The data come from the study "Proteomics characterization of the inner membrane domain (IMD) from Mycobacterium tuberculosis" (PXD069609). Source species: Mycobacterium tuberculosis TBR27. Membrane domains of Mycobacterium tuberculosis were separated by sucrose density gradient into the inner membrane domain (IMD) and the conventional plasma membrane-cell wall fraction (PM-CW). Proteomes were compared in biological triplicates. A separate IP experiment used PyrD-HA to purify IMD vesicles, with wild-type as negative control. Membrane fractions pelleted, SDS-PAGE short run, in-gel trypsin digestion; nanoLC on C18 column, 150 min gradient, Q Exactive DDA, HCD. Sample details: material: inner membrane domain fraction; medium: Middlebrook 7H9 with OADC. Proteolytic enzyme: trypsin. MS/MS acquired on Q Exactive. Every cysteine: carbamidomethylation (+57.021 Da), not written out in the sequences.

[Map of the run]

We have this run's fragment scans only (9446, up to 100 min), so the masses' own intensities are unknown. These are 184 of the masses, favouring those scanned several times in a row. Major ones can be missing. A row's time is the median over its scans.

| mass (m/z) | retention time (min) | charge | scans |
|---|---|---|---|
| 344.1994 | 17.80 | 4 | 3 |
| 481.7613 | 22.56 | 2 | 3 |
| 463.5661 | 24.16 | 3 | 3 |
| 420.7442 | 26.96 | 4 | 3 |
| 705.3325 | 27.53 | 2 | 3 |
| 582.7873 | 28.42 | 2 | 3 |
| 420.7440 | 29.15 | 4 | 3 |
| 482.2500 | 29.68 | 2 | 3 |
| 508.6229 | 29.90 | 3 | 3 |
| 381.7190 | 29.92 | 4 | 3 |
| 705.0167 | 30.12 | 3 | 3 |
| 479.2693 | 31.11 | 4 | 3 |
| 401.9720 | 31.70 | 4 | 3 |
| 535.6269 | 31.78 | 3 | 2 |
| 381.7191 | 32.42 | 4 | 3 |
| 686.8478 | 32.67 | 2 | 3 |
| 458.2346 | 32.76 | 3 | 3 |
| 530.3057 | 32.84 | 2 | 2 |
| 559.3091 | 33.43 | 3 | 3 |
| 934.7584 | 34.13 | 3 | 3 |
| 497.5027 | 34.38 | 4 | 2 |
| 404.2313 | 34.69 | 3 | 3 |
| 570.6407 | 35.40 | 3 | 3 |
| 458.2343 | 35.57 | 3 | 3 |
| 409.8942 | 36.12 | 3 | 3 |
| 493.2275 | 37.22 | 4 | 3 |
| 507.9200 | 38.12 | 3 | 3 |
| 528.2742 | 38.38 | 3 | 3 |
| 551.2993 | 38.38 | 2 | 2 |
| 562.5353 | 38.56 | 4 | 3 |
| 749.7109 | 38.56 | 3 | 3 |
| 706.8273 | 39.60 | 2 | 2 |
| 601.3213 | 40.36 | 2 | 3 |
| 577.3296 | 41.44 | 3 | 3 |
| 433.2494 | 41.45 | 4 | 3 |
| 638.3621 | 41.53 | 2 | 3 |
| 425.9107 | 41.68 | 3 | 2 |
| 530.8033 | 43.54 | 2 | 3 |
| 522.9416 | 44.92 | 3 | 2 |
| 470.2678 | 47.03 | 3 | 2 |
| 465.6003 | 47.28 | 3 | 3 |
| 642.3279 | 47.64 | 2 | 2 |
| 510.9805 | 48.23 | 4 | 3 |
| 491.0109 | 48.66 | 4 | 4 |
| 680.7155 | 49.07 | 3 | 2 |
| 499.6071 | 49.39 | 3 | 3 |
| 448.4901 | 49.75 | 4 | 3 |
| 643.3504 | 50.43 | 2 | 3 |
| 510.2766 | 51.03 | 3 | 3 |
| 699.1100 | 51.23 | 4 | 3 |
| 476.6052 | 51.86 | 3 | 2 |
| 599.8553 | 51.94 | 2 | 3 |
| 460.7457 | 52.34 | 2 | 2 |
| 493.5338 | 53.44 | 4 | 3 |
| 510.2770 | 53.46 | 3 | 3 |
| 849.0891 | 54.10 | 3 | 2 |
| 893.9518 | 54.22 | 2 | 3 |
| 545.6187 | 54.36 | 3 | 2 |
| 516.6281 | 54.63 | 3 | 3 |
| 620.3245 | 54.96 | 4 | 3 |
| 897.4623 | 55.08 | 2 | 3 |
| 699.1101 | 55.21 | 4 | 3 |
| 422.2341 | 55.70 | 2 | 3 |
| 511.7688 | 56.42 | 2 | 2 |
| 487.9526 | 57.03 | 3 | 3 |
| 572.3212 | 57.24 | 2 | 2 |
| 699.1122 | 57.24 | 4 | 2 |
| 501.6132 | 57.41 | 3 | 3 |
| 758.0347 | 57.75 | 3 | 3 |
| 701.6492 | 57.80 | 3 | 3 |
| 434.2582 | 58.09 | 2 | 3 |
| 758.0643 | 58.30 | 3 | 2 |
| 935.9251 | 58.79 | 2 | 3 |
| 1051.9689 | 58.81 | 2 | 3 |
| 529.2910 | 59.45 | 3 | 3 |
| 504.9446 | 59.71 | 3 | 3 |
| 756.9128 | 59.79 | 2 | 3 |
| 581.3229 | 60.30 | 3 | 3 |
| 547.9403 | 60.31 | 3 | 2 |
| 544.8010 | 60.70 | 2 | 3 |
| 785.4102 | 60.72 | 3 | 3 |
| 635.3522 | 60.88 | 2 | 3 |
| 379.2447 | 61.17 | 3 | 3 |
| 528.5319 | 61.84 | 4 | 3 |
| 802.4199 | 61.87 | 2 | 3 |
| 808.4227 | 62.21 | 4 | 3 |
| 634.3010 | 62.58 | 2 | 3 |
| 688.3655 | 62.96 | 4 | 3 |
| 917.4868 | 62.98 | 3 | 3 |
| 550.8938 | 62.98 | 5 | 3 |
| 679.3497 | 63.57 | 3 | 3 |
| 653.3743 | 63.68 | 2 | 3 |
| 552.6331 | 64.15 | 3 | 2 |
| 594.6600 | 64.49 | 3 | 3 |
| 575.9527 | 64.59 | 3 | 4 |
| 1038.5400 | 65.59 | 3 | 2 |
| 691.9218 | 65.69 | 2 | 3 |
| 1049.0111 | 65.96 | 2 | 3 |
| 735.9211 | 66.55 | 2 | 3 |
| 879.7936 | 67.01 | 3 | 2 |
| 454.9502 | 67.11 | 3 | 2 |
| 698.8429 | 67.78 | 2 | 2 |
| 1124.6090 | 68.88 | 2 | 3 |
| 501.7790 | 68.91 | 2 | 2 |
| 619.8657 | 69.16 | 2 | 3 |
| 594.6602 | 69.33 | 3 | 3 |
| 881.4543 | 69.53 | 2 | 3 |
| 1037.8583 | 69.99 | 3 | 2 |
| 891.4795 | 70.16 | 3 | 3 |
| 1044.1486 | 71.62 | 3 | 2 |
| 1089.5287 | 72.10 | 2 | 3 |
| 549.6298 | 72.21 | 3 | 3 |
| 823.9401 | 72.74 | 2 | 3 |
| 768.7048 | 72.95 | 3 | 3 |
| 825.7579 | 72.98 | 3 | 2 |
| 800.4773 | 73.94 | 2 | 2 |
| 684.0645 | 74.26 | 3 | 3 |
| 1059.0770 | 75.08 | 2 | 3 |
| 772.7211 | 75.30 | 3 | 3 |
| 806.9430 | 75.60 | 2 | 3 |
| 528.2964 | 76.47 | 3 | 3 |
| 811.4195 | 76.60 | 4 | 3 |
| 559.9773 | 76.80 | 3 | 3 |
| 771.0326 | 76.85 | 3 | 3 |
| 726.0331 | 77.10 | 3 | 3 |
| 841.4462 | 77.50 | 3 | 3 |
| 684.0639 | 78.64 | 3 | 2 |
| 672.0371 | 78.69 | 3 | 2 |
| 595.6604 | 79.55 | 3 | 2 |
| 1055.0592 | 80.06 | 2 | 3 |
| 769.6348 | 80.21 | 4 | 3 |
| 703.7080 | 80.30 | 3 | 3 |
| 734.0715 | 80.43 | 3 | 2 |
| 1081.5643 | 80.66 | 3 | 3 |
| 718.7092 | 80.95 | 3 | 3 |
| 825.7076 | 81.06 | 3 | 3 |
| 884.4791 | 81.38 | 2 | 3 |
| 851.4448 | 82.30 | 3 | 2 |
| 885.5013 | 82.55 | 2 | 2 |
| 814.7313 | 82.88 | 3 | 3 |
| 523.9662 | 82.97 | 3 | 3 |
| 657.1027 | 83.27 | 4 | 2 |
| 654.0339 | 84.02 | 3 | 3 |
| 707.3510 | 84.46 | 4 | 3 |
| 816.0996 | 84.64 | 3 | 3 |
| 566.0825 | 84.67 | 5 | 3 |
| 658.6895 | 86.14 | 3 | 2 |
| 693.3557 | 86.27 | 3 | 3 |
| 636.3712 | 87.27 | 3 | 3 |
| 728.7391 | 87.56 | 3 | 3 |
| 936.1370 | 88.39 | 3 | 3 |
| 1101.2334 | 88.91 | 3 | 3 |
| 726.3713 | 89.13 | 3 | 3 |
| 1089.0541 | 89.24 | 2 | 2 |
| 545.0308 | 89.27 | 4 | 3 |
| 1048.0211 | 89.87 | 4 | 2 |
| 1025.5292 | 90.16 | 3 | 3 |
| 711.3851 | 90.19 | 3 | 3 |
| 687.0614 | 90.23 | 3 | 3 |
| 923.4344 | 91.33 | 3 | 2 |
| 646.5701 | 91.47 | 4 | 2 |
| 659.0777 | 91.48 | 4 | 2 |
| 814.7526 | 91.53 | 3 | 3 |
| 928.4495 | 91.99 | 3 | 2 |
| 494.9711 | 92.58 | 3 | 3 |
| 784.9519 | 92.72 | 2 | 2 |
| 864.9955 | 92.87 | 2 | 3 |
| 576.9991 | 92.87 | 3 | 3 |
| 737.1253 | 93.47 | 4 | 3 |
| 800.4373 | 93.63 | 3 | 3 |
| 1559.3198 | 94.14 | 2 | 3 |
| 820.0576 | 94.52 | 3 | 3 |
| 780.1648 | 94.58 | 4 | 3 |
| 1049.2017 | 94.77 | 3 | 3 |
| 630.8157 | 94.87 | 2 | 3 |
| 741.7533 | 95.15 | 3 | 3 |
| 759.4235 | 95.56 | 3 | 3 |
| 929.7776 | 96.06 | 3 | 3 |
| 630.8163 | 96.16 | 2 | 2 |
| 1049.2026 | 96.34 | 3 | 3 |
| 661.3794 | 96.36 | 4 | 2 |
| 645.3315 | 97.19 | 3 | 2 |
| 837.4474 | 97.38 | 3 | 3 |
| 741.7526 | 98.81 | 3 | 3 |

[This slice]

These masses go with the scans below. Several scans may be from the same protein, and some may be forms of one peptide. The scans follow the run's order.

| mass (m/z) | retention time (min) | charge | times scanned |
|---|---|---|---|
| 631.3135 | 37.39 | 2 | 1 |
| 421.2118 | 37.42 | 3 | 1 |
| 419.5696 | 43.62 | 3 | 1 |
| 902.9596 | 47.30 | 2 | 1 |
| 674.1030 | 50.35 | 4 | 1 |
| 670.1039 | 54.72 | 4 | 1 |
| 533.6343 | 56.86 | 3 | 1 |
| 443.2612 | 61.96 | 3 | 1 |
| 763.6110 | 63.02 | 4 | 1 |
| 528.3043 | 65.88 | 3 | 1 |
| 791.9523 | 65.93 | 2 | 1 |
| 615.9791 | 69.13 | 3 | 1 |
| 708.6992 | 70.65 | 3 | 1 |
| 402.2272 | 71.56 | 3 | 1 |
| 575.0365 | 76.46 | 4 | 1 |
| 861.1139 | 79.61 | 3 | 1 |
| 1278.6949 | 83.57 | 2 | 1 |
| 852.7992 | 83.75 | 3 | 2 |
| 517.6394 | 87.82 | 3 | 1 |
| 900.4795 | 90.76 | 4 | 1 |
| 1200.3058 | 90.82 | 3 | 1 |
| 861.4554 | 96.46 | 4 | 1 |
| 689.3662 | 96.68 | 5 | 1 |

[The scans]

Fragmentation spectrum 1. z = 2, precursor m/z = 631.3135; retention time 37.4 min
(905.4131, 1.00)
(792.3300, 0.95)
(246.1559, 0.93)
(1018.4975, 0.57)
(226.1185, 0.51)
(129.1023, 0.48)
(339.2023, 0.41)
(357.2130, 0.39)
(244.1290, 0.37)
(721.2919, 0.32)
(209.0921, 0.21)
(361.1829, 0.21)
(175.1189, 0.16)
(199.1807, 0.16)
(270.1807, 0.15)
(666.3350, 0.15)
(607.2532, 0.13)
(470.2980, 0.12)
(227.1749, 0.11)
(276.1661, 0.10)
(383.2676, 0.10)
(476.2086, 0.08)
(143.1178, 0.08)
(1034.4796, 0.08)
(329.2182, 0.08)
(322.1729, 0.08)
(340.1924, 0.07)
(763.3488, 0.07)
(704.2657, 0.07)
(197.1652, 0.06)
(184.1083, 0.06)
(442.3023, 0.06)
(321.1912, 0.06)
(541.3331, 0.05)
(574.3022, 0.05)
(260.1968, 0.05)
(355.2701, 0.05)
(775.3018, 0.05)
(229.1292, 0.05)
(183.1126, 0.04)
Interpretation: DKLLANMDDAR
Confidence in the match: 0.99
Peaks accounted for: 175.1189 y1; 199.1807 int LL-CO; 226.1185 b2-H2O; 227.1749 int LL; 229.1292 y2-NH3; 244.1290 b2; 246.1559 y2; 329.2182 a3; 339.2023 b3-H2O; 355.2701 int KLL; 357.2130 b3; 361.1829 y3; 442.3023 a4; 470.2980 b4; 476.2086 y4; 541.3331 b5; 607.2532 y5; 704.2657 y6-NH3; 721.2919 y6; 775.3018 y7-NH3; 792.3300 y7; 905.4131 y8; 1018.4975 y9

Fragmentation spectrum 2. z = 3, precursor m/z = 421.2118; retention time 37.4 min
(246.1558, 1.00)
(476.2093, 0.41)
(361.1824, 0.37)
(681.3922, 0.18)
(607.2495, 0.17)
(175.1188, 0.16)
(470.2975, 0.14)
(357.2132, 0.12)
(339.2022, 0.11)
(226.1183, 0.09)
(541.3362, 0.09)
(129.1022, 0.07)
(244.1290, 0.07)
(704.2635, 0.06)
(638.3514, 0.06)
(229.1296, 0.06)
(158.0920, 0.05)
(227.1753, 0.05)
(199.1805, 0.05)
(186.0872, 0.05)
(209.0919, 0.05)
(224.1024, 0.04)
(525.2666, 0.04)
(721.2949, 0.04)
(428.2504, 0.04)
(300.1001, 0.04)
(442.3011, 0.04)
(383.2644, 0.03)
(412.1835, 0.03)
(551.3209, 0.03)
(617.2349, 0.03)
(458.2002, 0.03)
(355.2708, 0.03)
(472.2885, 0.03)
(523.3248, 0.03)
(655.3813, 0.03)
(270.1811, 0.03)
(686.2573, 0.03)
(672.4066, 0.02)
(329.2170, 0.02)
The same neutral mass as scan 1, at another charge and at about the same time. Recurring here: that scan's b4, b5, y1, y2, y3, y4, y5 and y6.
Interpretation: DKLLANMDDAR
Confidence in the match: 0.99
Peaks accounted for: 158.0920 y1-NH3; 175.1188 y1; 186.0872 int AN; 199.1805 int LL-CO; 226.1183 b2-H2O; 227.1753 int LL; 229.1296 y2-NH3; 244.1290 b2; 246.1558 y2; 329.2170 a3; 339.2022 b3-H2O; 355.2708 int KLL; 357.2132 b3; 361.1824 y3; 442.3011 a4; 458.2002 y4-H2O; 470.2975 b4; 476.2093 y4; 523.3248 b5-H2O; 541.3362 b5; 607.2495 y5; 638.3514 b6-NH3; 655.3813 b6; 704.2635 y6-NH3; 721.2949 y6

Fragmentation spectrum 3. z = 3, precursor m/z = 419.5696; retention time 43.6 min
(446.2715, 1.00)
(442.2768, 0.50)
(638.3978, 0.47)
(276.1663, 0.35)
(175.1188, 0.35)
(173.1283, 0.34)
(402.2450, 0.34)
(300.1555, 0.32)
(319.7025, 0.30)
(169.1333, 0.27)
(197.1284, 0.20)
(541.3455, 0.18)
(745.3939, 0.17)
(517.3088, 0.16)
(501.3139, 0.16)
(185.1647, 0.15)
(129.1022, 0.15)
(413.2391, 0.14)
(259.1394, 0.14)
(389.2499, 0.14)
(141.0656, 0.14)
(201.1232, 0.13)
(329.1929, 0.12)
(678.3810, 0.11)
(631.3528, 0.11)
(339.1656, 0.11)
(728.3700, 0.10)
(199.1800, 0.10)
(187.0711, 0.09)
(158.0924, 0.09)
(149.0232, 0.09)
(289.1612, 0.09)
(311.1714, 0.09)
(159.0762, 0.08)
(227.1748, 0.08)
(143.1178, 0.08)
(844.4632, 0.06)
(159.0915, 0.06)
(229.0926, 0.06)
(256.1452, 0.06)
Interpretation: ADILVNNAGITR
Confidence in the match: 0.99
Peaks accounted for: 158.0924 y1-NH3; 159.0762 a2; 175.1188 y1; 187.0711 b2; 199.1800 int IL-CO; 227.1748 int IL; 229.0926 int NN; 259.1394 y2-NH3; 276.1663 y2; 300.1555 b3; 389.2499 y3; 413.2391 b4; 446.2715 y4; 517.3088 y5; 631.3528 y6; 728.3700 y7-NH3; 745.3939 y7; 844.4632 y8

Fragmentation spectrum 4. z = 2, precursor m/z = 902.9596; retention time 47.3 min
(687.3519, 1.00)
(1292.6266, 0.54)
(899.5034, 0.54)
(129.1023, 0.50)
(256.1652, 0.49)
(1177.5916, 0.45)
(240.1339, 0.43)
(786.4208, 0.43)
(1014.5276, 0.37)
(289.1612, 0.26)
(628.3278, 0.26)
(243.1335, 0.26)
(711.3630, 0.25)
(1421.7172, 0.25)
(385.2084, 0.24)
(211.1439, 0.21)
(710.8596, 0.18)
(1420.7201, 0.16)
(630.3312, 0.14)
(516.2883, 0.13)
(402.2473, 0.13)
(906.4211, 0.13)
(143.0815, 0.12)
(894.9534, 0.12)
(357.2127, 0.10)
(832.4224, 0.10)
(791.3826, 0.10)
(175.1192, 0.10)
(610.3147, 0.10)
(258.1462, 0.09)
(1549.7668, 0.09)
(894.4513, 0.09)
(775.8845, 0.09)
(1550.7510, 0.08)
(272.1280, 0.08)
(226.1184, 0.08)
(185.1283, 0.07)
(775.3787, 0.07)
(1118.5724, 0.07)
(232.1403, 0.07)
Interpretation: AALEKDYDLVGNNLGGR
Confidence in the match: 0.99
Peaks accounted for: 143.0815 b2; 175.1192 y1; 185.1283 int AL; 232.1403 y2; 240.1339 int EK-H2O; 243.1335 int LE; 256.1652 b3; 258.1462 int EK; 289.1612 y3; 357.2127 a4; 385.2084 b4; 402.2473 y4; 516.2883 y5; 610.3147 b6-H2O; 628.3278 b6; 630.3312 y6; 687.3519 y7; 710.8596 y13(2+); 711.3630 y13(2+) M+1; 775.3787 y14(2+); 775.8845 y14(2+) M+1; 786.4208 y8; 791.3826 b7; 894.4513 prec-NH3(2+); 894.9534 prec-NH3(2+) M+1; 899.5034 y9; 906.4211 b8; 1014.5276 y10; 1118.5724 b10; 1177.5916 y11; 1292.6266 y12; 1420.7201 y13; 1421.7172 y13 M+1; 1549.7668 y14; 1550.7510 y14 M+1

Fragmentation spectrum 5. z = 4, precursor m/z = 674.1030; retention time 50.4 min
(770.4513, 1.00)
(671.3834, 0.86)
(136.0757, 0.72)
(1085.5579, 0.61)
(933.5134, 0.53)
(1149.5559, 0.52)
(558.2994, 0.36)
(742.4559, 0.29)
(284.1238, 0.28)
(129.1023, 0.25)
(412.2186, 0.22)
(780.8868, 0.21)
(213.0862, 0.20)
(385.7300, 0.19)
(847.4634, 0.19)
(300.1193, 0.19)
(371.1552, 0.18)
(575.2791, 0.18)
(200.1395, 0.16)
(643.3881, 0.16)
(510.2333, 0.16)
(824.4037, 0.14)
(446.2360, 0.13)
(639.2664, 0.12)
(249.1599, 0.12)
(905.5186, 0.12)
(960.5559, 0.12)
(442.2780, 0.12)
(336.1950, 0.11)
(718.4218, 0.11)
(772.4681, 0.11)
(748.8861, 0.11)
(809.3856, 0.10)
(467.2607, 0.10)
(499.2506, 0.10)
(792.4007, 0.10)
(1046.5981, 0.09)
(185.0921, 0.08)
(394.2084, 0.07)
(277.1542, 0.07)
Interpretation: RGATTALVYLSPDAKPAATGLESTM[Oxidation]R
Confidence in the match: 0.90
Peaks accounted for: 136.0757 imm(Y); 185.0921 int SP; 200.1395 int AK; 213.0862 int PD; 249.1599 int YL-CO; 277.1542 int YL; 284.1238 int PDA; 300.1193 int SPD; 336.1950 b7(2+); 371.1552 int SPDA; 385.7300 b8(2+); 412.2186 int PDAK; 446.2360 y4-CH4SO; 467.2607 b9(2+); 510.2333 y4; 558.2994 b6; 575.2791 y11(2+); 643.3881 a7; 671.3834 b7; 742.4559 a8; 748.8861 y15-CH4SO(2+); 770.4513 b8; 780.8868 y15(2+); 792.4007 y16-CH4SO(2+); 809.3856 y7; 824.4037 y16(2+); 905.5186 a9; 933.5134 b9; 1046.5981 b10; 1085.5579 y11-CH4SO; 1149.5559 y11

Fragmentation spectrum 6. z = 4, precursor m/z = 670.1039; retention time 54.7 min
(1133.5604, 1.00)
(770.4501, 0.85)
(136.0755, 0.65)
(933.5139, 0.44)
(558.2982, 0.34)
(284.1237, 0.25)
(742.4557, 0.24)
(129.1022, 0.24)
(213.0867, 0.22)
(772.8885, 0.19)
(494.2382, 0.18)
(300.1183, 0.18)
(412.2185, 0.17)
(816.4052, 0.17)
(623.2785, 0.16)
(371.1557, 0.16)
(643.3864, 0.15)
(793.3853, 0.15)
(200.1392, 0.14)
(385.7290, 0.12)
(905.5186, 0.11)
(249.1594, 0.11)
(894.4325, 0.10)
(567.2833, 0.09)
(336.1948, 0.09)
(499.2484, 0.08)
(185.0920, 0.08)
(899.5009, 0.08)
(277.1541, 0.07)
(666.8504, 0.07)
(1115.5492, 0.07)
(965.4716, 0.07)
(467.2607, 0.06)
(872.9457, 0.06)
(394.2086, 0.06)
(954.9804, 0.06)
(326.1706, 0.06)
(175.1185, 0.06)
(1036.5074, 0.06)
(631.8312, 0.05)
Compared with scan 5, this peptide measures about 16.00 Da lighter. Shared peaks include scan 5's b6, b7(2+), b8, b8(2+), b9 and b9(2+). Moved by the same mass, divided by the ion's charge: scan 5's y4 to 494.2382, y7 to 793.3853, y11 to 1133.5604, y11(2+) to 567.2833, y15(2+) to 772.8885.
Interpretation: RGATTALVYLSPDAKPAATGLESTMR
Confidence in the match: 0.99
Peaks accounted for: 136.0755 imm(Y); 175.1185 y1; 185.0920 int SP; 200.1392 int AK; 213.0867 int PD; 249.1594 int YL-CO; 277.1541 int YL; 284.1237 int PDA; 300.1183 int SPD; 336.1948 b7(2+); 371.1557 int SPDA; 385.7290 b8(2+); 412.2185 int PDAK; 467.2607 b9(2+); 494.2382 y4; 558.2982 b6; 567.2833 y11(2+); 623.2785 y5; 666.8504 y13(2+); 742.4557 a8; 770.4501 b8; 772.8885 y15(2+); 793.3853 y7; 816.4052 y16(2+); 872.9457 y17(2+); 894.4325 y8; 905.5186 a9; 933.5139 b9; 965.4716 y9; 1036.5074 y10; 1115.5492 y11-H2O; 1133.5604 y11

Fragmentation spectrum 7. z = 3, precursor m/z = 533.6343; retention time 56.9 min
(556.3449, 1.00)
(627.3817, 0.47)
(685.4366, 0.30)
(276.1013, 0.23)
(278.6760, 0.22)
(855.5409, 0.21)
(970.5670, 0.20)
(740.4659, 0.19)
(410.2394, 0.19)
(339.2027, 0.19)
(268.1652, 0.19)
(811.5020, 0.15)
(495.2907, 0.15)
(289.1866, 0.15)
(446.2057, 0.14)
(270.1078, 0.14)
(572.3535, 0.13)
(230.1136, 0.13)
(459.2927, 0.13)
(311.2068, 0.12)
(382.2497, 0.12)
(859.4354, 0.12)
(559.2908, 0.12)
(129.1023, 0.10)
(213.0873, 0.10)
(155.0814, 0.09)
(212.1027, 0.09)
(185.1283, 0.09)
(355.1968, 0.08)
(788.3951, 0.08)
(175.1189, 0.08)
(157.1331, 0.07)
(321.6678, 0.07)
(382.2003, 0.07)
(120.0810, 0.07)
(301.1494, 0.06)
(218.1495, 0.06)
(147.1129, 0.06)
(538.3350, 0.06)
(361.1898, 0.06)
Interpretation: AGM[Oxidation]IGITQALAPGLAAK
Confidence in the match: 0.99
Peaks accounted for: 129.1023 y1-H2O; 147.1129 y1; 155.0814 int PG; 157.1331 int AL-CO; 185.1283 int AL; 212.1027 b3-CH4SO; 218.1495 y2; 230.1136 int TQ; 268.1652 int PGL; 276.1013 b3; 278.6760 y6(2+); 289.1866 y3; 301.1494 int TQA; 339.2027 int LAPG; 410.2394 int PGLAA; 446.2057 b5; 459.2927 y5; 495.2907 b6-CH4SO; 556.3449 y6; 559.2908 b6; 627.3817 y7; 740.4659 y8; 788.3951 b8; 811.5020 y9; 859.4354 b9

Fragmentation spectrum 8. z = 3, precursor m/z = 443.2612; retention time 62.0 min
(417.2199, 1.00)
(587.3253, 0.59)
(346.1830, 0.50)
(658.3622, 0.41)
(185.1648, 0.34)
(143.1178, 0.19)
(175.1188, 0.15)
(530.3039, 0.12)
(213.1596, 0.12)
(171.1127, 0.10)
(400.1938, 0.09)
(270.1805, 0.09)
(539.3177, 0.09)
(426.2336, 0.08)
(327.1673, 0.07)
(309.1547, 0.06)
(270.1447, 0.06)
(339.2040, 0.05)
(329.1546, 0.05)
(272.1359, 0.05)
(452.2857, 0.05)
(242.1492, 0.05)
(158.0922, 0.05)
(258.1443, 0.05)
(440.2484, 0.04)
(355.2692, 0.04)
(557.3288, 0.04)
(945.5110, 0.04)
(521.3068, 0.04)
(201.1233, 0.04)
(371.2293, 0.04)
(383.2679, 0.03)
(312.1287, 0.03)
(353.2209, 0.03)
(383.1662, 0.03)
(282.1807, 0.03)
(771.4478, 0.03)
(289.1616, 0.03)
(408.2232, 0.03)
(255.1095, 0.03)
Interpretation: VIGLSSIAGIAGNR
Confidence in the match: 0.99
Peaks accounted for: 143.1178 int IG-CO; 158.0922 y1-NH3; 171.1127 int IG; 175.1188 y1; 185.1648 a2; 201.1233 int LS; 213.1596 b2; 242.1492 int IAG; 258.1443 int GLS; 270.1805 b3; 272.1359 y2-NH3; 289.1616 y2; 329.1546 y3-NH3; 346.1830 y3; 355.2692 a4; 371.2293 int IGLS; 383.2679 b4; 400.1938 y4-NH3; 417.2199 y4; 452.2857 b5-H2O; 530.3039 y5; 539.3177 b6-H2O; 557.3288 b6; 587.3253 y6; 658.3622 y7; 771.4478 y8; 945.5110 y10

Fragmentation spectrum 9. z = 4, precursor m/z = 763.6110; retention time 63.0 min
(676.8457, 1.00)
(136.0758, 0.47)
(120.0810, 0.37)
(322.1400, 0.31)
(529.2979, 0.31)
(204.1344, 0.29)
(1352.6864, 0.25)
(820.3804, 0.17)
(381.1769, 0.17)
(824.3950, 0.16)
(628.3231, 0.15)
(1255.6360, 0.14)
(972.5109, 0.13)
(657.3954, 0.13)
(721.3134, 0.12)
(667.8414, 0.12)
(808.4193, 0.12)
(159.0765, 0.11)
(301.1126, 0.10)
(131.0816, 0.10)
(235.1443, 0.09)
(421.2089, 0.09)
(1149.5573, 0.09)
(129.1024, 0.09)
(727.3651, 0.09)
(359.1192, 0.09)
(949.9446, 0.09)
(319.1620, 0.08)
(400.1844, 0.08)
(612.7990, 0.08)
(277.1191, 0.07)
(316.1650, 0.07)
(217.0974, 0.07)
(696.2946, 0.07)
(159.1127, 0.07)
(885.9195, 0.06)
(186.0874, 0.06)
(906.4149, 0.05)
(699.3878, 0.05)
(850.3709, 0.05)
Interpretation: SAYVDGQVFSVGADDSTPPADWEKPLDGK
Confidence in the match: 0.99
Peaks accounted for: 120.0810 imm(F); 129.1024 y1-H2O; 131.0816 a2; 136.0758 imm(Y); 159.0765 b2; 186.0874 int GQ; 204.1344 y2; 301.1126 int DGQ; 319.1620 y3; 322.1400 b3; 359.1192 int GADD; 381.1769 int PPAD; 400.1844 int VDGQ; 421.2089 b4; 529.2979 y5; 628.3231 y11(2+); 657.3954 y6; 667.8414 y12-H2O(2+); 676.8457 y12(2+); 696.2946 int PPADWE; 721.3134 b7; 727.3651 y13(2+); 820.3804 b8; 885.9195 y16(2+); 949.9446 y18(2+); 972.5109 y8; 1255.6360 y11; 1352.6864 y12

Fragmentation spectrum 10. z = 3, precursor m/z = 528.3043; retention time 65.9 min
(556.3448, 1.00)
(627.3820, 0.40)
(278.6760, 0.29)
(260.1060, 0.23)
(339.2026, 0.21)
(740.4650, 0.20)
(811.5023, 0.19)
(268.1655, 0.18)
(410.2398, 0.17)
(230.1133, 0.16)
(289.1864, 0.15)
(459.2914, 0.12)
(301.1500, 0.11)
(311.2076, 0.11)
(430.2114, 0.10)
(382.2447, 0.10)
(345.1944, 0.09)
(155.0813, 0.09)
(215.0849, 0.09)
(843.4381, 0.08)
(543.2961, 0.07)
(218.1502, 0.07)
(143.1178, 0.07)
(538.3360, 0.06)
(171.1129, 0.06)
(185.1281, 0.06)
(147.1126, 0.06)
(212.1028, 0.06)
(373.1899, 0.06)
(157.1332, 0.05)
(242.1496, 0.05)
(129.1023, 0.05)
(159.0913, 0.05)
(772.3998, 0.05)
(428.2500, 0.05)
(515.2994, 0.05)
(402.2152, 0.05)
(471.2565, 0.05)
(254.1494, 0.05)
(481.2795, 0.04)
Against scan 7, the neutral mass is about 15.99 Da lighter. Shared peaks include that scan's y2, y3, y5, y6, y6(2+), y7, y8 and y9. Shifted by that mass: that scan's b3 to 260.1060, b5 to 430.2114, b6 to 543.2961, b8 to 772.3998, b9 to 843.4381.
Interpretation: AGMIGITQALAPGLAAK
Confidence in the match: 0.99
Peaks accounted for: 129.1023 y1-H2O; 143.1178 int IG-CO; 147.1126 y1; 155.0813 int PG; 157.1332 int AL-CO; 171.1129 int IG; 185.1281 int AL; 212.1028 int TQ-H2O; 218.1502 y2; 230.1133 int TQ; 242.1496 int GLA; 260.1060 b3; 268.1655 int PGL; 278.6760 y6(2+); 289.1864 y3; 301.1500 int TQA; 339.2026 int LAPG; 345.1944 a4; 373.1899 b4; 402.2152 a5; 410.2398 int PGLAA; 430.2114 b5; 459.2914 y5; 515.2994 a6; 543.2961 b6; 556.3448 y6; 627.3820 y7; 740.4650 y8; 772.3998 b8; 811.5023 y9; 843.4381 b9

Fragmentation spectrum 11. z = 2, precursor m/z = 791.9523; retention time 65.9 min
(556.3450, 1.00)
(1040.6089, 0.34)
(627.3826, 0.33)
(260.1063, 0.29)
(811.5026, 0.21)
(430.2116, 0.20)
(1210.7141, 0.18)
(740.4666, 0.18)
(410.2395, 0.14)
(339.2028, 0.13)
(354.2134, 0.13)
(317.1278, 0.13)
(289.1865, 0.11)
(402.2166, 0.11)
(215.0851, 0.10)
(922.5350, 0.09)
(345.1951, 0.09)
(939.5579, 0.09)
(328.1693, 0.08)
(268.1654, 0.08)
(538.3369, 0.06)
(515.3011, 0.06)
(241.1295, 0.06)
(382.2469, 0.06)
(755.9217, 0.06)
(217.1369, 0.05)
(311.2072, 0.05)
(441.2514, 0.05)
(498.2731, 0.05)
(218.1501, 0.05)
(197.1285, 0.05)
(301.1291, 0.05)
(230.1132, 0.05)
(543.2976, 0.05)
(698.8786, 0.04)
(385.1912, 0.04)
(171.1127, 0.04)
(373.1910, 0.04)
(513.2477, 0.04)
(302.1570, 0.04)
Same neutral mass as scan 10, in a different charge state and at about the same time. The peaks in common include that scan's b5, b6, y2, y3, y6, y7, y8 and y9.
Interpretation: AGMIGITQALAPGLAAK
Confidence in the match: 0.99
Peaks accounted for: 171.1127 int IG; 218.1501 y2; 230.1132 int TQ; 260.1063 b3; 268.1654 int PGL; 289.1865 y3; 302.1570 int GMI; 339.2028 int LAPG; 345.1951 a4; 373.1910 b4; 402.2166 a5; 410.2395 int PGLAA; 430.2116 b5; 515.3011 a6; 543.2976 b6; 556.3450 y6; 627.3826 y7; 740.4666 y8; 811.5026 y9; 922.5350 y10-NH3; 939.5579 y10; 1040.6089 y11; 1210.7141 y13

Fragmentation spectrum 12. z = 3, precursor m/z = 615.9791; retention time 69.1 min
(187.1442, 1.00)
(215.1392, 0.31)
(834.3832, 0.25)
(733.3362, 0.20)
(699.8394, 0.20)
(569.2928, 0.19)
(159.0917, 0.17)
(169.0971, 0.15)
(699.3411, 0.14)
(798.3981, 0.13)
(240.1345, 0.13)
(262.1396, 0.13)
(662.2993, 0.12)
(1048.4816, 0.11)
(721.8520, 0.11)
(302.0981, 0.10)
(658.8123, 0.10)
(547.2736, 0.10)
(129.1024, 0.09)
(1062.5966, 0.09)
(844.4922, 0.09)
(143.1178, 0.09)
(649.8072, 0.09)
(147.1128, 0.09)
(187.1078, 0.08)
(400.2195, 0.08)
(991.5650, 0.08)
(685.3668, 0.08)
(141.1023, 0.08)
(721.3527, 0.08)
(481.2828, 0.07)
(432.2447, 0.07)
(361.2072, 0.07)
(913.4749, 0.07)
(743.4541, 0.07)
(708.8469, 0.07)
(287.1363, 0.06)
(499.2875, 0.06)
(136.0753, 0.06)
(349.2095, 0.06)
Interpretation: VGGTALWLDVTADDAVDK
Confidence in the match: 0.99
Peaks accounted for: 129.1024 a2; 147.1128 y1; 159.0917 imm(W); 262.1396 y2; 287.1363 int GGTA; 302.0981 int ADD; 361.2072 y3; 432.2447 y4; 499.2875 b6; 547.2736 y5; 662.2993 y6; 685.3668 b7; 733.3362 y7; 834.3832 y8; 913.4749 b9; 1048.4816 y10

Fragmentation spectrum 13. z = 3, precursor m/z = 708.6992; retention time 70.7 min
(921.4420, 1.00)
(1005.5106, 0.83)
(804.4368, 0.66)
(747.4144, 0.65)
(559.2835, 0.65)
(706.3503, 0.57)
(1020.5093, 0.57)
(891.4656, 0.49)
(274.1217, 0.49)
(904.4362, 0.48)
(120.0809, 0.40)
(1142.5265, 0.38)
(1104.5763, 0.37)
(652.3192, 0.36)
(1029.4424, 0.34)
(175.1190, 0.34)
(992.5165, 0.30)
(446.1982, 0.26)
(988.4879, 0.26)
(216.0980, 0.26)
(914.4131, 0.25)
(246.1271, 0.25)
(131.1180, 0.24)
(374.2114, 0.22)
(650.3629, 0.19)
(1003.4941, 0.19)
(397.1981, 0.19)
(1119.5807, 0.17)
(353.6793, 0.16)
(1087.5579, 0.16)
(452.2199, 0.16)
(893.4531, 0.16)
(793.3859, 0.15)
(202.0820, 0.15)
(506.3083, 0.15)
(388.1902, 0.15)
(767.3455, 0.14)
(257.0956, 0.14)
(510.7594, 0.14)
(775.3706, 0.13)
Interpretation: RSSDLFSQVVNSGPGSFLAR
Confidence in the match: 0.99
Peaks accounted for: 120.0809 imm(F); 175.1190 y1; 202.0820 int NS; 216.0980 int SQ; 353.6793 b6(2+); 374.2114 y7(2+); 388.1902 b7-H2O(2+); 397.1981 b7(2+); 446.1982 b4; 452.2199 b8-H2O(2+); 506.3083 y4; 510.7594 b9(2+); 559.2835 b5; 650.3629 y6; 652.3192 b12-NH3(2+); 706.3503 b6; 747.4144 y7; 775.3706 b7-H2O; 793.3859 b7; 804.4368 y8; 891.4656 y9; 893.4531 a8; 921.4420 b8; 988.4879 y10-NH3; 992.5165 a9; 1005.5106 y10; 1020.5093 b9; 1087.5579 y11-NH3; 1104.5763 y11; 1119.5807 b10

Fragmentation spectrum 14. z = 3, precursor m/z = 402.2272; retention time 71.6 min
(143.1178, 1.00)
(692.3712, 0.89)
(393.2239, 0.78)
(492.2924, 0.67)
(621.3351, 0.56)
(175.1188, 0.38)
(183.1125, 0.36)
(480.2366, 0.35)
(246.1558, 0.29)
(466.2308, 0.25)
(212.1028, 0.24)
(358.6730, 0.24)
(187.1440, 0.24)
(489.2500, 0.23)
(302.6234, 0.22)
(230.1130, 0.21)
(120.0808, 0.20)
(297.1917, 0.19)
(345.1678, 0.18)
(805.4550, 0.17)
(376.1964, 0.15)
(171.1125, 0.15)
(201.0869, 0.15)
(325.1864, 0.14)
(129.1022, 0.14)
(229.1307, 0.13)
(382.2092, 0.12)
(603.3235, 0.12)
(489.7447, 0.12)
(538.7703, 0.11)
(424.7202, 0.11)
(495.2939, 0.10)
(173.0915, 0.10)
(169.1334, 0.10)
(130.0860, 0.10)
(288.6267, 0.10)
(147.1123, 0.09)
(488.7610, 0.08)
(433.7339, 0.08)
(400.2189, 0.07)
Interpretation: GIGATIAEVFAR
Confidence in the match: 0.99
Peaks accounted for: 120.0808 imm(F); 143.1178 a2; 171.1125 b2; 173.0915 int AT; 175.1188 y1; 201.0869 int AE; 212.1028 int GAT-H2O; 229.1307 y2-NH3; 230.1130 int GAT; 246.1558 y2; 376.1964 y3-NH3; 382.2092 b5-H2O; 393.2239 y3; 400.2189 b5; 492.2924 y4; 495.2939 b6-H2O; 603.3235 y5-H2O; 621.3351 y5; 692.3712 y6; 805.4550 y7

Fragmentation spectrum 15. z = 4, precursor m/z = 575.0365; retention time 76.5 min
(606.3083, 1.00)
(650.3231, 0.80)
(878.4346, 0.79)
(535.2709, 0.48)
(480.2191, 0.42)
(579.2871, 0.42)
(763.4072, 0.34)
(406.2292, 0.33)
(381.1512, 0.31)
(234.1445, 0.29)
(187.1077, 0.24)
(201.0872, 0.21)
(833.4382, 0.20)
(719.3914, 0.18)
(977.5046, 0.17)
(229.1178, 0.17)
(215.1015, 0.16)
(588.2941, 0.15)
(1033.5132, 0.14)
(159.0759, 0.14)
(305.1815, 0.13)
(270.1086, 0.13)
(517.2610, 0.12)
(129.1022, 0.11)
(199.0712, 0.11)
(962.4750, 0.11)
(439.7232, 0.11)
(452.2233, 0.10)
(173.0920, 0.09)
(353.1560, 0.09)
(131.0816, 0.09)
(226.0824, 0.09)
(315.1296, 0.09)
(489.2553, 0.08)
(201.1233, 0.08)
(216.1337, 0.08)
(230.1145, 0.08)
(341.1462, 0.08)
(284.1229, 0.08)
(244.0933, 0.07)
Interpretation: DGAHVVAIDVESAAENLAETASK
Confidence in the match: 0.99
Peaks accounted for: 129.1022 y1-H2O; 131.0816 int SA-CO; 159.0759 int SA; 173.0920 int TA; 187.1077 int DV-CO; 201.0872 int AE; 201.1233 int ID-CO; 215.1015 int DV; 216.1337 y2-H2O; 226.0824 b3-H2O; 229.1178 int ID; 230.1145 int SAA; 234.1445 y2; 244.0933 b3; 305.1815 y3; 315.1296 int AEN; 353.1560 a4; 381.1512 b4; 406.2292 y4; 439.7232 b9(2+); 452.2233 a5; 480.2191 b5; 489.2553 b10(2+); 517.2610 y10(2+); 535.2709 y5; 579.2871 b6; 588.2941 y6-H2O; 606.3083 y6; 650.3231 b7; 719.3914 y7; 763.4072 b8; 833.4382 y8; 878.4346 b9; 962.4750 y9; 977.5046 b10; 1033.5132 y10

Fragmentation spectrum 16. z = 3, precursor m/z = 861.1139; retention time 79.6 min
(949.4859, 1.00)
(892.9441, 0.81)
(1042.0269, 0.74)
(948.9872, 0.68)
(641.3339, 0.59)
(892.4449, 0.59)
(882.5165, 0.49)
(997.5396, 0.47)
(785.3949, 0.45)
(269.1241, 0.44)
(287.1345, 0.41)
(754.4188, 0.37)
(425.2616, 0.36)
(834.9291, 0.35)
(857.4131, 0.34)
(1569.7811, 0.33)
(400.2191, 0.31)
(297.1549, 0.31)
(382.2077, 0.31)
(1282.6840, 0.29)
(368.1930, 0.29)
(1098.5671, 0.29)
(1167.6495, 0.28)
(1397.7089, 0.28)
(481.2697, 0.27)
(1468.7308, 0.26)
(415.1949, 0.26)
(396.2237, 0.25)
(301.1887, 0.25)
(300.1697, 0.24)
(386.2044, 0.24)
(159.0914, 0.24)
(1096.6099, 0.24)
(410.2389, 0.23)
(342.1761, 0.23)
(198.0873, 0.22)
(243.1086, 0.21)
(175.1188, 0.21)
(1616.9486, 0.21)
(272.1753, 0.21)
Compared with scan 12, the neutral mass is about 735.40 Da heavier. Moved by the same mass: scan 12's y1 to 882.5165 (y7 here), y2 to 997.5396 (y8 here), y3 to 1096.6099 (y9 here), y4 to 1167.6495 (y10 here), y5 to 1282.6840 (y11 here).
Interpretation: VGGTALWLDVTADDAVDKISEHLR
Confidence in the match: 0.99
Peaks accounted for: 159.0914 imm(W); 175.1188 y1; 272.1753 int LW-CO; 287.1345 int GGTA; 297.1549 b4-H2O; 300.1697 int LW; 368.1930 b5-H2O; 386.2044 b5; 415.1949 int WLD; 425.2616 y3; 641.3339 y5; 754.4188 y6; 785.3949 y14(2+); 834.9291 y15(2+); 882.5165 y7; 892.4449 y16(2+); 892.9441 y16(2+) M+1; 948.9872 y17(2+); 949.4859 y17(2+) M+1; 997.5396 y8; 1042.0269 y18(2+); 1096.6099 y9; 1098.5671 y19(2+); 1167.6495 y10; 1282.6840 y11; 1397.7089 y12; 1468.7308 y13; 1569.7811 y14

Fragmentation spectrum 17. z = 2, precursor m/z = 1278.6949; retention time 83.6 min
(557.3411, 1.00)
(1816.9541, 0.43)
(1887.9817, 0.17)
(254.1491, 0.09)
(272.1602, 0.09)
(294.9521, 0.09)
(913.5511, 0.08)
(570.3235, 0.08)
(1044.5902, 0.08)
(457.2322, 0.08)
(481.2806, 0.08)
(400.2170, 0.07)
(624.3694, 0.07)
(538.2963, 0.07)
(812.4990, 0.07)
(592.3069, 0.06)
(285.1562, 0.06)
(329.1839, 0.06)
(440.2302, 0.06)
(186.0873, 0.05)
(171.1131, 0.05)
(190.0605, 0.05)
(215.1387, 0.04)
Interpretation: GITINAVAPGFIETQMTAAIPLATR
Confidence in the match: 0.90
Peaks accounted for: 171.1131 b2; 186.0873 int NA; 215.1387 int IT; 254.1491 b3-H2O; 272.1602 b3; 285.1562 int NAV; 329.1839 int TIN; 400.2170 int TINA; 481.2806 b5-H2O; 557.3411 y5; 570.3235 b6; 812.4990 y8; 913.5511 y9; 1044.5902 y10; 1816.9541 y17; 1887.9817 y18

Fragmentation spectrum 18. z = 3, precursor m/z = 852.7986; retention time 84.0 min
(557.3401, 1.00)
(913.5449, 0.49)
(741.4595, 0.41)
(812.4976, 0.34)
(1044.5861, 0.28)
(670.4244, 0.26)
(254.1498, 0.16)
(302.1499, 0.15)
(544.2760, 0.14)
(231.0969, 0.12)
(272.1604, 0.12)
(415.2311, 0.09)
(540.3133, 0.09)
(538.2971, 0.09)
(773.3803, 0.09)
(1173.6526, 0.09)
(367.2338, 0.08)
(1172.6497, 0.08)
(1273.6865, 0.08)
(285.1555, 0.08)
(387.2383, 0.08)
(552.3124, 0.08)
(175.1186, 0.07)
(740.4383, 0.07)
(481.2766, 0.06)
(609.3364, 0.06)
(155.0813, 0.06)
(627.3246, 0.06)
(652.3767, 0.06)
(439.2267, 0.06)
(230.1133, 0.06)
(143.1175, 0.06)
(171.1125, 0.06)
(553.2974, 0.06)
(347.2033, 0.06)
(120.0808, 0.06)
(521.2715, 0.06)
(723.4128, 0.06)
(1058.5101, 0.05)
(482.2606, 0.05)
The same neutral mass as scan 17, in a different charge state and at about the same time. Recurring here: that scan's b2, b3, y5, y8, y9 and y10.
Interpretation: GITINAVAPGFIETQMTAAIPLATR
Confidence in the match: 0.99
Peaks accounted for: 120.0808 imm(F); 143.1175 a2; 155.0813 int PG; 171.1125 b2; 175.1186 y1; 230.1133 int TQ; 231.0969 int ET; 254.1498 b3-H2O; 272.1604 b3; 285.1555 int NAV; 302.1499 int PGF; 347.2033 y3; 367.2338 b4-H2O; 415.2311 int PGFI; 481.2766 b5-H2O; 482.2606 b5-NH3; 540.3133 y5-NH3; 544.2760 int PGFIE; 552.3124 b6-H2O; 553.2974 b6-NH3; 557.3401 y5; 670.4244 y6; 741.4595 y7; 812.4976 y8; 913.5449 y9; 1044.5861 y10; 1172.6497 y11; 1173.6526 y11 M+1; 1273.6865 y12

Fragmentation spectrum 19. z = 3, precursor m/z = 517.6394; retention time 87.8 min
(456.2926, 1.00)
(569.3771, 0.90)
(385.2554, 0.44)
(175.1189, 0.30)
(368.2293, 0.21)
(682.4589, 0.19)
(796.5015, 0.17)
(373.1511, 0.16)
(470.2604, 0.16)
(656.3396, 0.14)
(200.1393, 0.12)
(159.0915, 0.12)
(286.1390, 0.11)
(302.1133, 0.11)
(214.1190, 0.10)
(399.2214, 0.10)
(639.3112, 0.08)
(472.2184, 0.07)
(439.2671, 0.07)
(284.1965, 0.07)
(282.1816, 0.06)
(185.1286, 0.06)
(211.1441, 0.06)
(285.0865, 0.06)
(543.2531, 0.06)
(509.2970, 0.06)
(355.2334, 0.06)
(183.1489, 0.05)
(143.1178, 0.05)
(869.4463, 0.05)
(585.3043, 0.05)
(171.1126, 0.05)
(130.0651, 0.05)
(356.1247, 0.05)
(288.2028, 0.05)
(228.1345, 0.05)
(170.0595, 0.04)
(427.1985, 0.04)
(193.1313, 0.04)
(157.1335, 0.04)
Interpretation: WDAVLAVNLLAPLR
Confidence in the match: 0.99
Peaks accounted for: 143.1178 int AV-CO; 157.1335 int LA-CO; 159.0915 imm(W); 171.1126 int AV; 175.1189 y1; 183.1489 int PL-CO; 185.1286 int LA; 193.1313 y3(2+); 200.1393 int NL-CO; 211.1441 int PL; 214.1190 int VN; 228.1345 int NL; 282.1816 int LAP; 284.1965 int AVL; 286.1390 int DAV; 288.2028 y2; 302.1133 b2; 355.2334 int AVLA; 368.2293 y3-NH3; 373.1511 b3; 385.2554 y3; 399.2214 int DAVL; 439.2671 y4-NH3; 456.2926 y4; 472.2184 b4; 569.3771 y5; 585.3043 b5; 656.3396 b6; 682.4589 y6; 796.5015 y7; 869.4463 b8

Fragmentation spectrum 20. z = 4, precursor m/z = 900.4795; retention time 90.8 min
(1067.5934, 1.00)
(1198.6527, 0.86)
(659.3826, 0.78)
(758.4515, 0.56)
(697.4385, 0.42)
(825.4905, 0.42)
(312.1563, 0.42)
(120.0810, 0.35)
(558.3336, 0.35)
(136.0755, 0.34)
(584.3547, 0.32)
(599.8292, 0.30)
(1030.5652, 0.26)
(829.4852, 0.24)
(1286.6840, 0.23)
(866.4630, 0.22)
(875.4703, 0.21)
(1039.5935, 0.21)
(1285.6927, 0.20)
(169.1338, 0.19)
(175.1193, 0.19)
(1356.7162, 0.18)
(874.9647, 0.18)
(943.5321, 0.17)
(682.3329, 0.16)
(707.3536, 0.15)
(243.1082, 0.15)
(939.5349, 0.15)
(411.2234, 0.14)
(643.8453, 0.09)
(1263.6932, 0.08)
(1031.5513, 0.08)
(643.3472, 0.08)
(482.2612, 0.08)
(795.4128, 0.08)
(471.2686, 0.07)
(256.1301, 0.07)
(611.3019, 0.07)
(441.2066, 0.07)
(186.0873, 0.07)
Interpretation: RLNSLLQGGQPVDVAEAIAYFASPASNAVTGNVIR
Confidence in the match: 0.99
Peaks accounted for: 120.0810 imm(F); 136.0755 imm(Y); 175.1193 y1; 186.0873 int QG; 243.1082 int QGG; 256.1301 int ASP; 312.1563 int PVD; 411.2234 int PVDV; 441.2066 int PASNA; 471.2686 b4; 482.2612 int PVDVA; 558.3336 y5; 584.3547 b5; 599.8292 y12(2+); 611.3019 int PVDVAE; 643.3472 y13(2+); 643.8453 y13(2+) M+1; 659.3826 y6; 697.4385 b6; 758.4515 y7; 825.4905 b7; 829.4852 y8; 866.4630 b17-NH3(2+); 874.9647 b17(2+); 875.4703 b17(2+) M+1; 939.5349 b9; 943.5321 y9; 1030.5652 y10; 1031.5513 y10 M+1; 1039.5935 a10; 1067.5934 b10; 1198.6527 y12; 1263.6932 b12; 1285.6927 y13; 1286.6840 y13 M+1; 1356.7162 y14

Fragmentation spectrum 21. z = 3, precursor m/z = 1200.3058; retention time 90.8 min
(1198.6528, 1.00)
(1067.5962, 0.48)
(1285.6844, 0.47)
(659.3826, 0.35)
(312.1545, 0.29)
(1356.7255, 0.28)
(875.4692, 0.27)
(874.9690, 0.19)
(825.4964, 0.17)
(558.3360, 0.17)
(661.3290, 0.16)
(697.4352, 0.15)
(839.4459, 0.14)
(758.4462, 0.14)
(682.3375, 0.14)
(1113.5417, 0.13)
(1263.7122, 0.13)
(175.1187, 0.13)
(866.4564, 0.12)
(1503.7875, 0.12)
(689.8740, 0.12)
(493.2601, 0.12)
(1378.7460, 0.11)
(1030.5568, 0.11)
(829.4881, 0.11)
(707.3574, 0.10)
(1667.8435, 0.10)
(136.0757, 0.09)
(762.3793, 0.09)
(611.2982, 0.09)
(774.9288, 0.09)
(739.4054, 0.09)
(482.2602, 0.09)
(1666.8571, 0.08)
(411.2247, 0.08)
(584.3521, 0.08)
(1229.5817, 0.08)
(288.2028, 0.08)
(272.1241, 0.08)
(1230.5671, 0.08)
Same neutral mass as scan 20, at another charge and at about the same time. The peaks in common include that scan's y5, y6, y7, y8, y10, y12, y13 and y14.
Interpretation: RLNSLLQGGQPVDVAEAIAYFASPASNAVTGNVIR
Confidence in the match: 0.99
Peaks accounted for: 136.0757 imm(Y); 175.1187 y1; 272.1241 int AEA; 288.2028 y2; 312.1545 int PVD; 411.2247 int PVDV; 482.2602 int PVDVA; 558.3360 y5; 584.3521 b5; 611.2982 int PVDVAE; 659.3826 y6; 689.8740 b13(2+); 697.4352 b6; 739.4054 b14(2+); 758.4462 y7; 774.9288 b15(2+); 825.4964 b7; 829.4881 y8; 839.4459 b16(2+); 866.4564 b17-NH3(2+); 874.9690 b17(2+); 875.4692 b17(2+) M+1; 1030.5568 y10; 1067.5962 b10; 1198.6528 y12; 1263.7122 b12; 1285.6844 y13; 1356.7255 y14; 1378.7460 b13; 1503.7875 y15; 1666.8571 y16; 1667.8435 y16 M+1

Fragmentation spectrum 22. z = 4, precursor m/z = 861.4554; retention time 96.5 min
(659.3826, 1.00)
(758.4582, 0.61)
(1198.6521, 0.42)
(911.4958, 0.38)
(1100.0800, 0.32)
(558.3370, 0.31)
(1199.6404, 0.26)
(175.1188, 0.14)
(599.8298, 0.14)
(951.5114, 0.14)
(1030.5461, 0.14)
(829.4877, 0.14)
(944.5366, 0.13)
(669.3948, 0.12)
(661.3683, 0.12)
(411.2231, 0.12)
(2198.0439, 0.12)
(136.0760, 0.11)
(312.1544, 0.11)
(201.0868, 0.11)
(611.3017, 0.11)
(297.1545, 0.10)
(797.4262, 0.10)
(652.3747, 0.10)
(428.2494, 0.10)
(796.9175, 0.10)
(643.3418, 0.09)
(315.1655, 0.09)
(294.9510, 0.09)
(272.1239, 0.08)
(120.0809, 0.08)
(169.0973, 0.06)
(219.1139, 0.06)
Compared with scan 20, this peptide measures about 156.10 Da lighter. The peaks in common include scan 20's y1, y5, y6, y7, y8, y12, y12(2+) and y13(2+). Moved by the same mass: scan 20's b4 to 315.1655 (b3 here), b5 to 428.2494 (b4 here), b7 to 669.3948 (b6 here), b10 to 911.4958 (b9 here).
Interpretation: LNSLLQGGQPVDVAEAIAYFASPASNAVTGNVIR
Confidence in the match: 0.90
Peaks accounted for: 120.0809 imm(F); 136.0760 imm(Y); 169.0973 int PA; 175.1188 y1; 201.0868 int AE; 219.1139 int FA; 272.1239 int AEA; 297.1545 b3-H2O; 312.1544 int PVD; 315.1655 b3; 411.2231 b4-NH3; 428.2494 b4; 558.3370 y5; 599.8298 y12(2+); 611.3017 int PVDVAE; 643.3418 y13(2+); 659.3826 y6; 669.3948 b6; 758.4582 y7; 829.4877 y8; 911.4958 b9; 1198.6521 y12; 1199.6404 y12 M+1

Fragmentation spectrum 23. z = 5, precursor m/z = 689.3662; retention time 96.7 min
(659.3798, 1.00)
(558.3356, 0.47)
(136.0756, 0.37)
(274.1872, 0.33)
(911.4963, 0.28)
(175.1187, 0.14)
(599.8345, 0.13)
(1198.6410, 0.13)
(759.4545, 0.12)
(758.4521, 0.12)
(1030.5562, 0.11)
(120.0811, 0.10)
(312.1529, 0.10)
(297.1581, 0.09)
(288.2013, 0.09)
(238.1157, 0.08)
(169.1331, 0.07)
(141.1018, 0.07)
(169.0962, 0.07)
The same neutral mass as scan 22, at another charge and at about the same time. Recurring here: that scan's b9, y1, y5, y6, y7, y12 and y12(2+).
Interpretation: LNSLLQGGQPVDVAEAIAYFASPASNAVTGNVIR
Confidence in the match: 0.60
Lower-ranked matches: something else [0.40]
Peaks accounted for: 120.0811 imm(F); 136.0756 imm(Y); 141.1018 int PA-CO; 169.0962 int PA; 175.1187 y1; 288.2013 y2; 297.1581 b3-H2O; 312.1529 int PVD; 558.3356 y5; 599.8345 y12(2+); 659.3798 y6; 758.4521 y7; 911.4963 b9; 1030.5562 y10; 1198.6410 y12

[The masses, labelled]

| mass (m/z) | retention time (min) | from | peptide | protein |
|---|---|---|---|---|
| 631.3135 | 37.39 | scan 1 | DKLLANMDDAR | fabG4 |
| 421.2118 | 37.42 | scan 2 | DKLLANMDDAR | fabG4 |
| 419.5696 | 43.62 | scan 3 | ADILVNNAGITR | fabG4 |
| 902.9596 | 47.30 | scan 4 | AALEKDYDLVGNNLGGR | fabG4 |
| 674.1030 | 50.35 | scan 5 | RGATTALVYLSPDAKPAATGLESTM[Oxidation]R | fabG4 |
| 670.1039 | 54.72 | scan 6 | RGATTALVYLSPDAKPAATGLESTMR | fabG4 |
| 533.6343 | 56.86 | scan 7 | AGM[Oxidation]IGITQALAPGLAAK | fabG4 |
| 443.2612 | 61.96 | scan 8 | VIGLSSIAGIAGNR | fabG4 |
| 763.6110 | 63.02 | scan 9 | SAYVDGQVFSVGADDSTPPADWEKPLDGK | fabG4 |
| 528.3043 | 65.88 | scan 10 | AGMIGITQALAPGLAAK | fabG4 |
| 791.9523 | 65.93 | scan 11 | AGMIGITQALAPGLAAK | fabG4 |
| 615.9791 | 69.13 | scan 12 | VGGTALWLDVTADDAVDK | fabG4 |
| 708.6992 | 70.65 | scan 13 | RSSDLFSQVVNSGPGSFLAR | fabG4 |
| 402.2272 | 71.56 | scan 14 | GIGATIAEVFAR | fabG4 |
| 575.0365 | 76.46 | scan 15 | DGAHVVAIDVESAAENLAETASK | fabG4 |
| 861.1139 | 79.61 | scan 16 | VGGTALWLDVTADDAVDKISEHLR | fabG4 |
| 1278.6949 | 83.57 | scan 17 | GITINAVAPGFIETQMTAAIPLATR | fabG4 |
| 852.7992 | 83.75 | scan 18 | GITINAVAPGFIETQMTAAIPLATR | fabG4 |
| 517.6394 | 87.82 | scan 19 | WDAVLAVNLLAPLR | fabG4 |
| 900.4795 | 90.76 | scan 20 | RLNSLLQGGQPVDVAEAIAYFASPASNAVTGNVIR | fabG4 |
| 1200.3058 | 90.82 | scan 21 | RLNSLLQGGQPVDVAEAIAYFASPASNAVTGNVIR | fabG4 |
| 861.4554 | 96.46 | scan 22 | LNSLLQGGQPVDVAEAIAYFASPASNAVTGNVIR | fabG4 |
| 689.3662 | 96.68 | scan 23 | LNSLLQGGQPVDVAEAIAYFASPASNAVTGNVIR (uncertain) | fabG4, if the peptide is right |

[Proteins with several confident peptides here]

- Scans 1, 2, 3, 4, 5, 6, 7, 8, 9, 10, 11, 12, 13, 14, 15, 16, 17, 18, 19, 20, 21 and 22: 16 peptides of 3-oxoacyl-[acyl-carrier-protein] reductase [NADH] (fabG4, I6Y778). These scans cover residues 5-24, 62-78, 154-179, 186-214, 224-282, 289-325, 342-355, 365-406 and 411-445 of its 454 residues. Scan 23 may belong here too.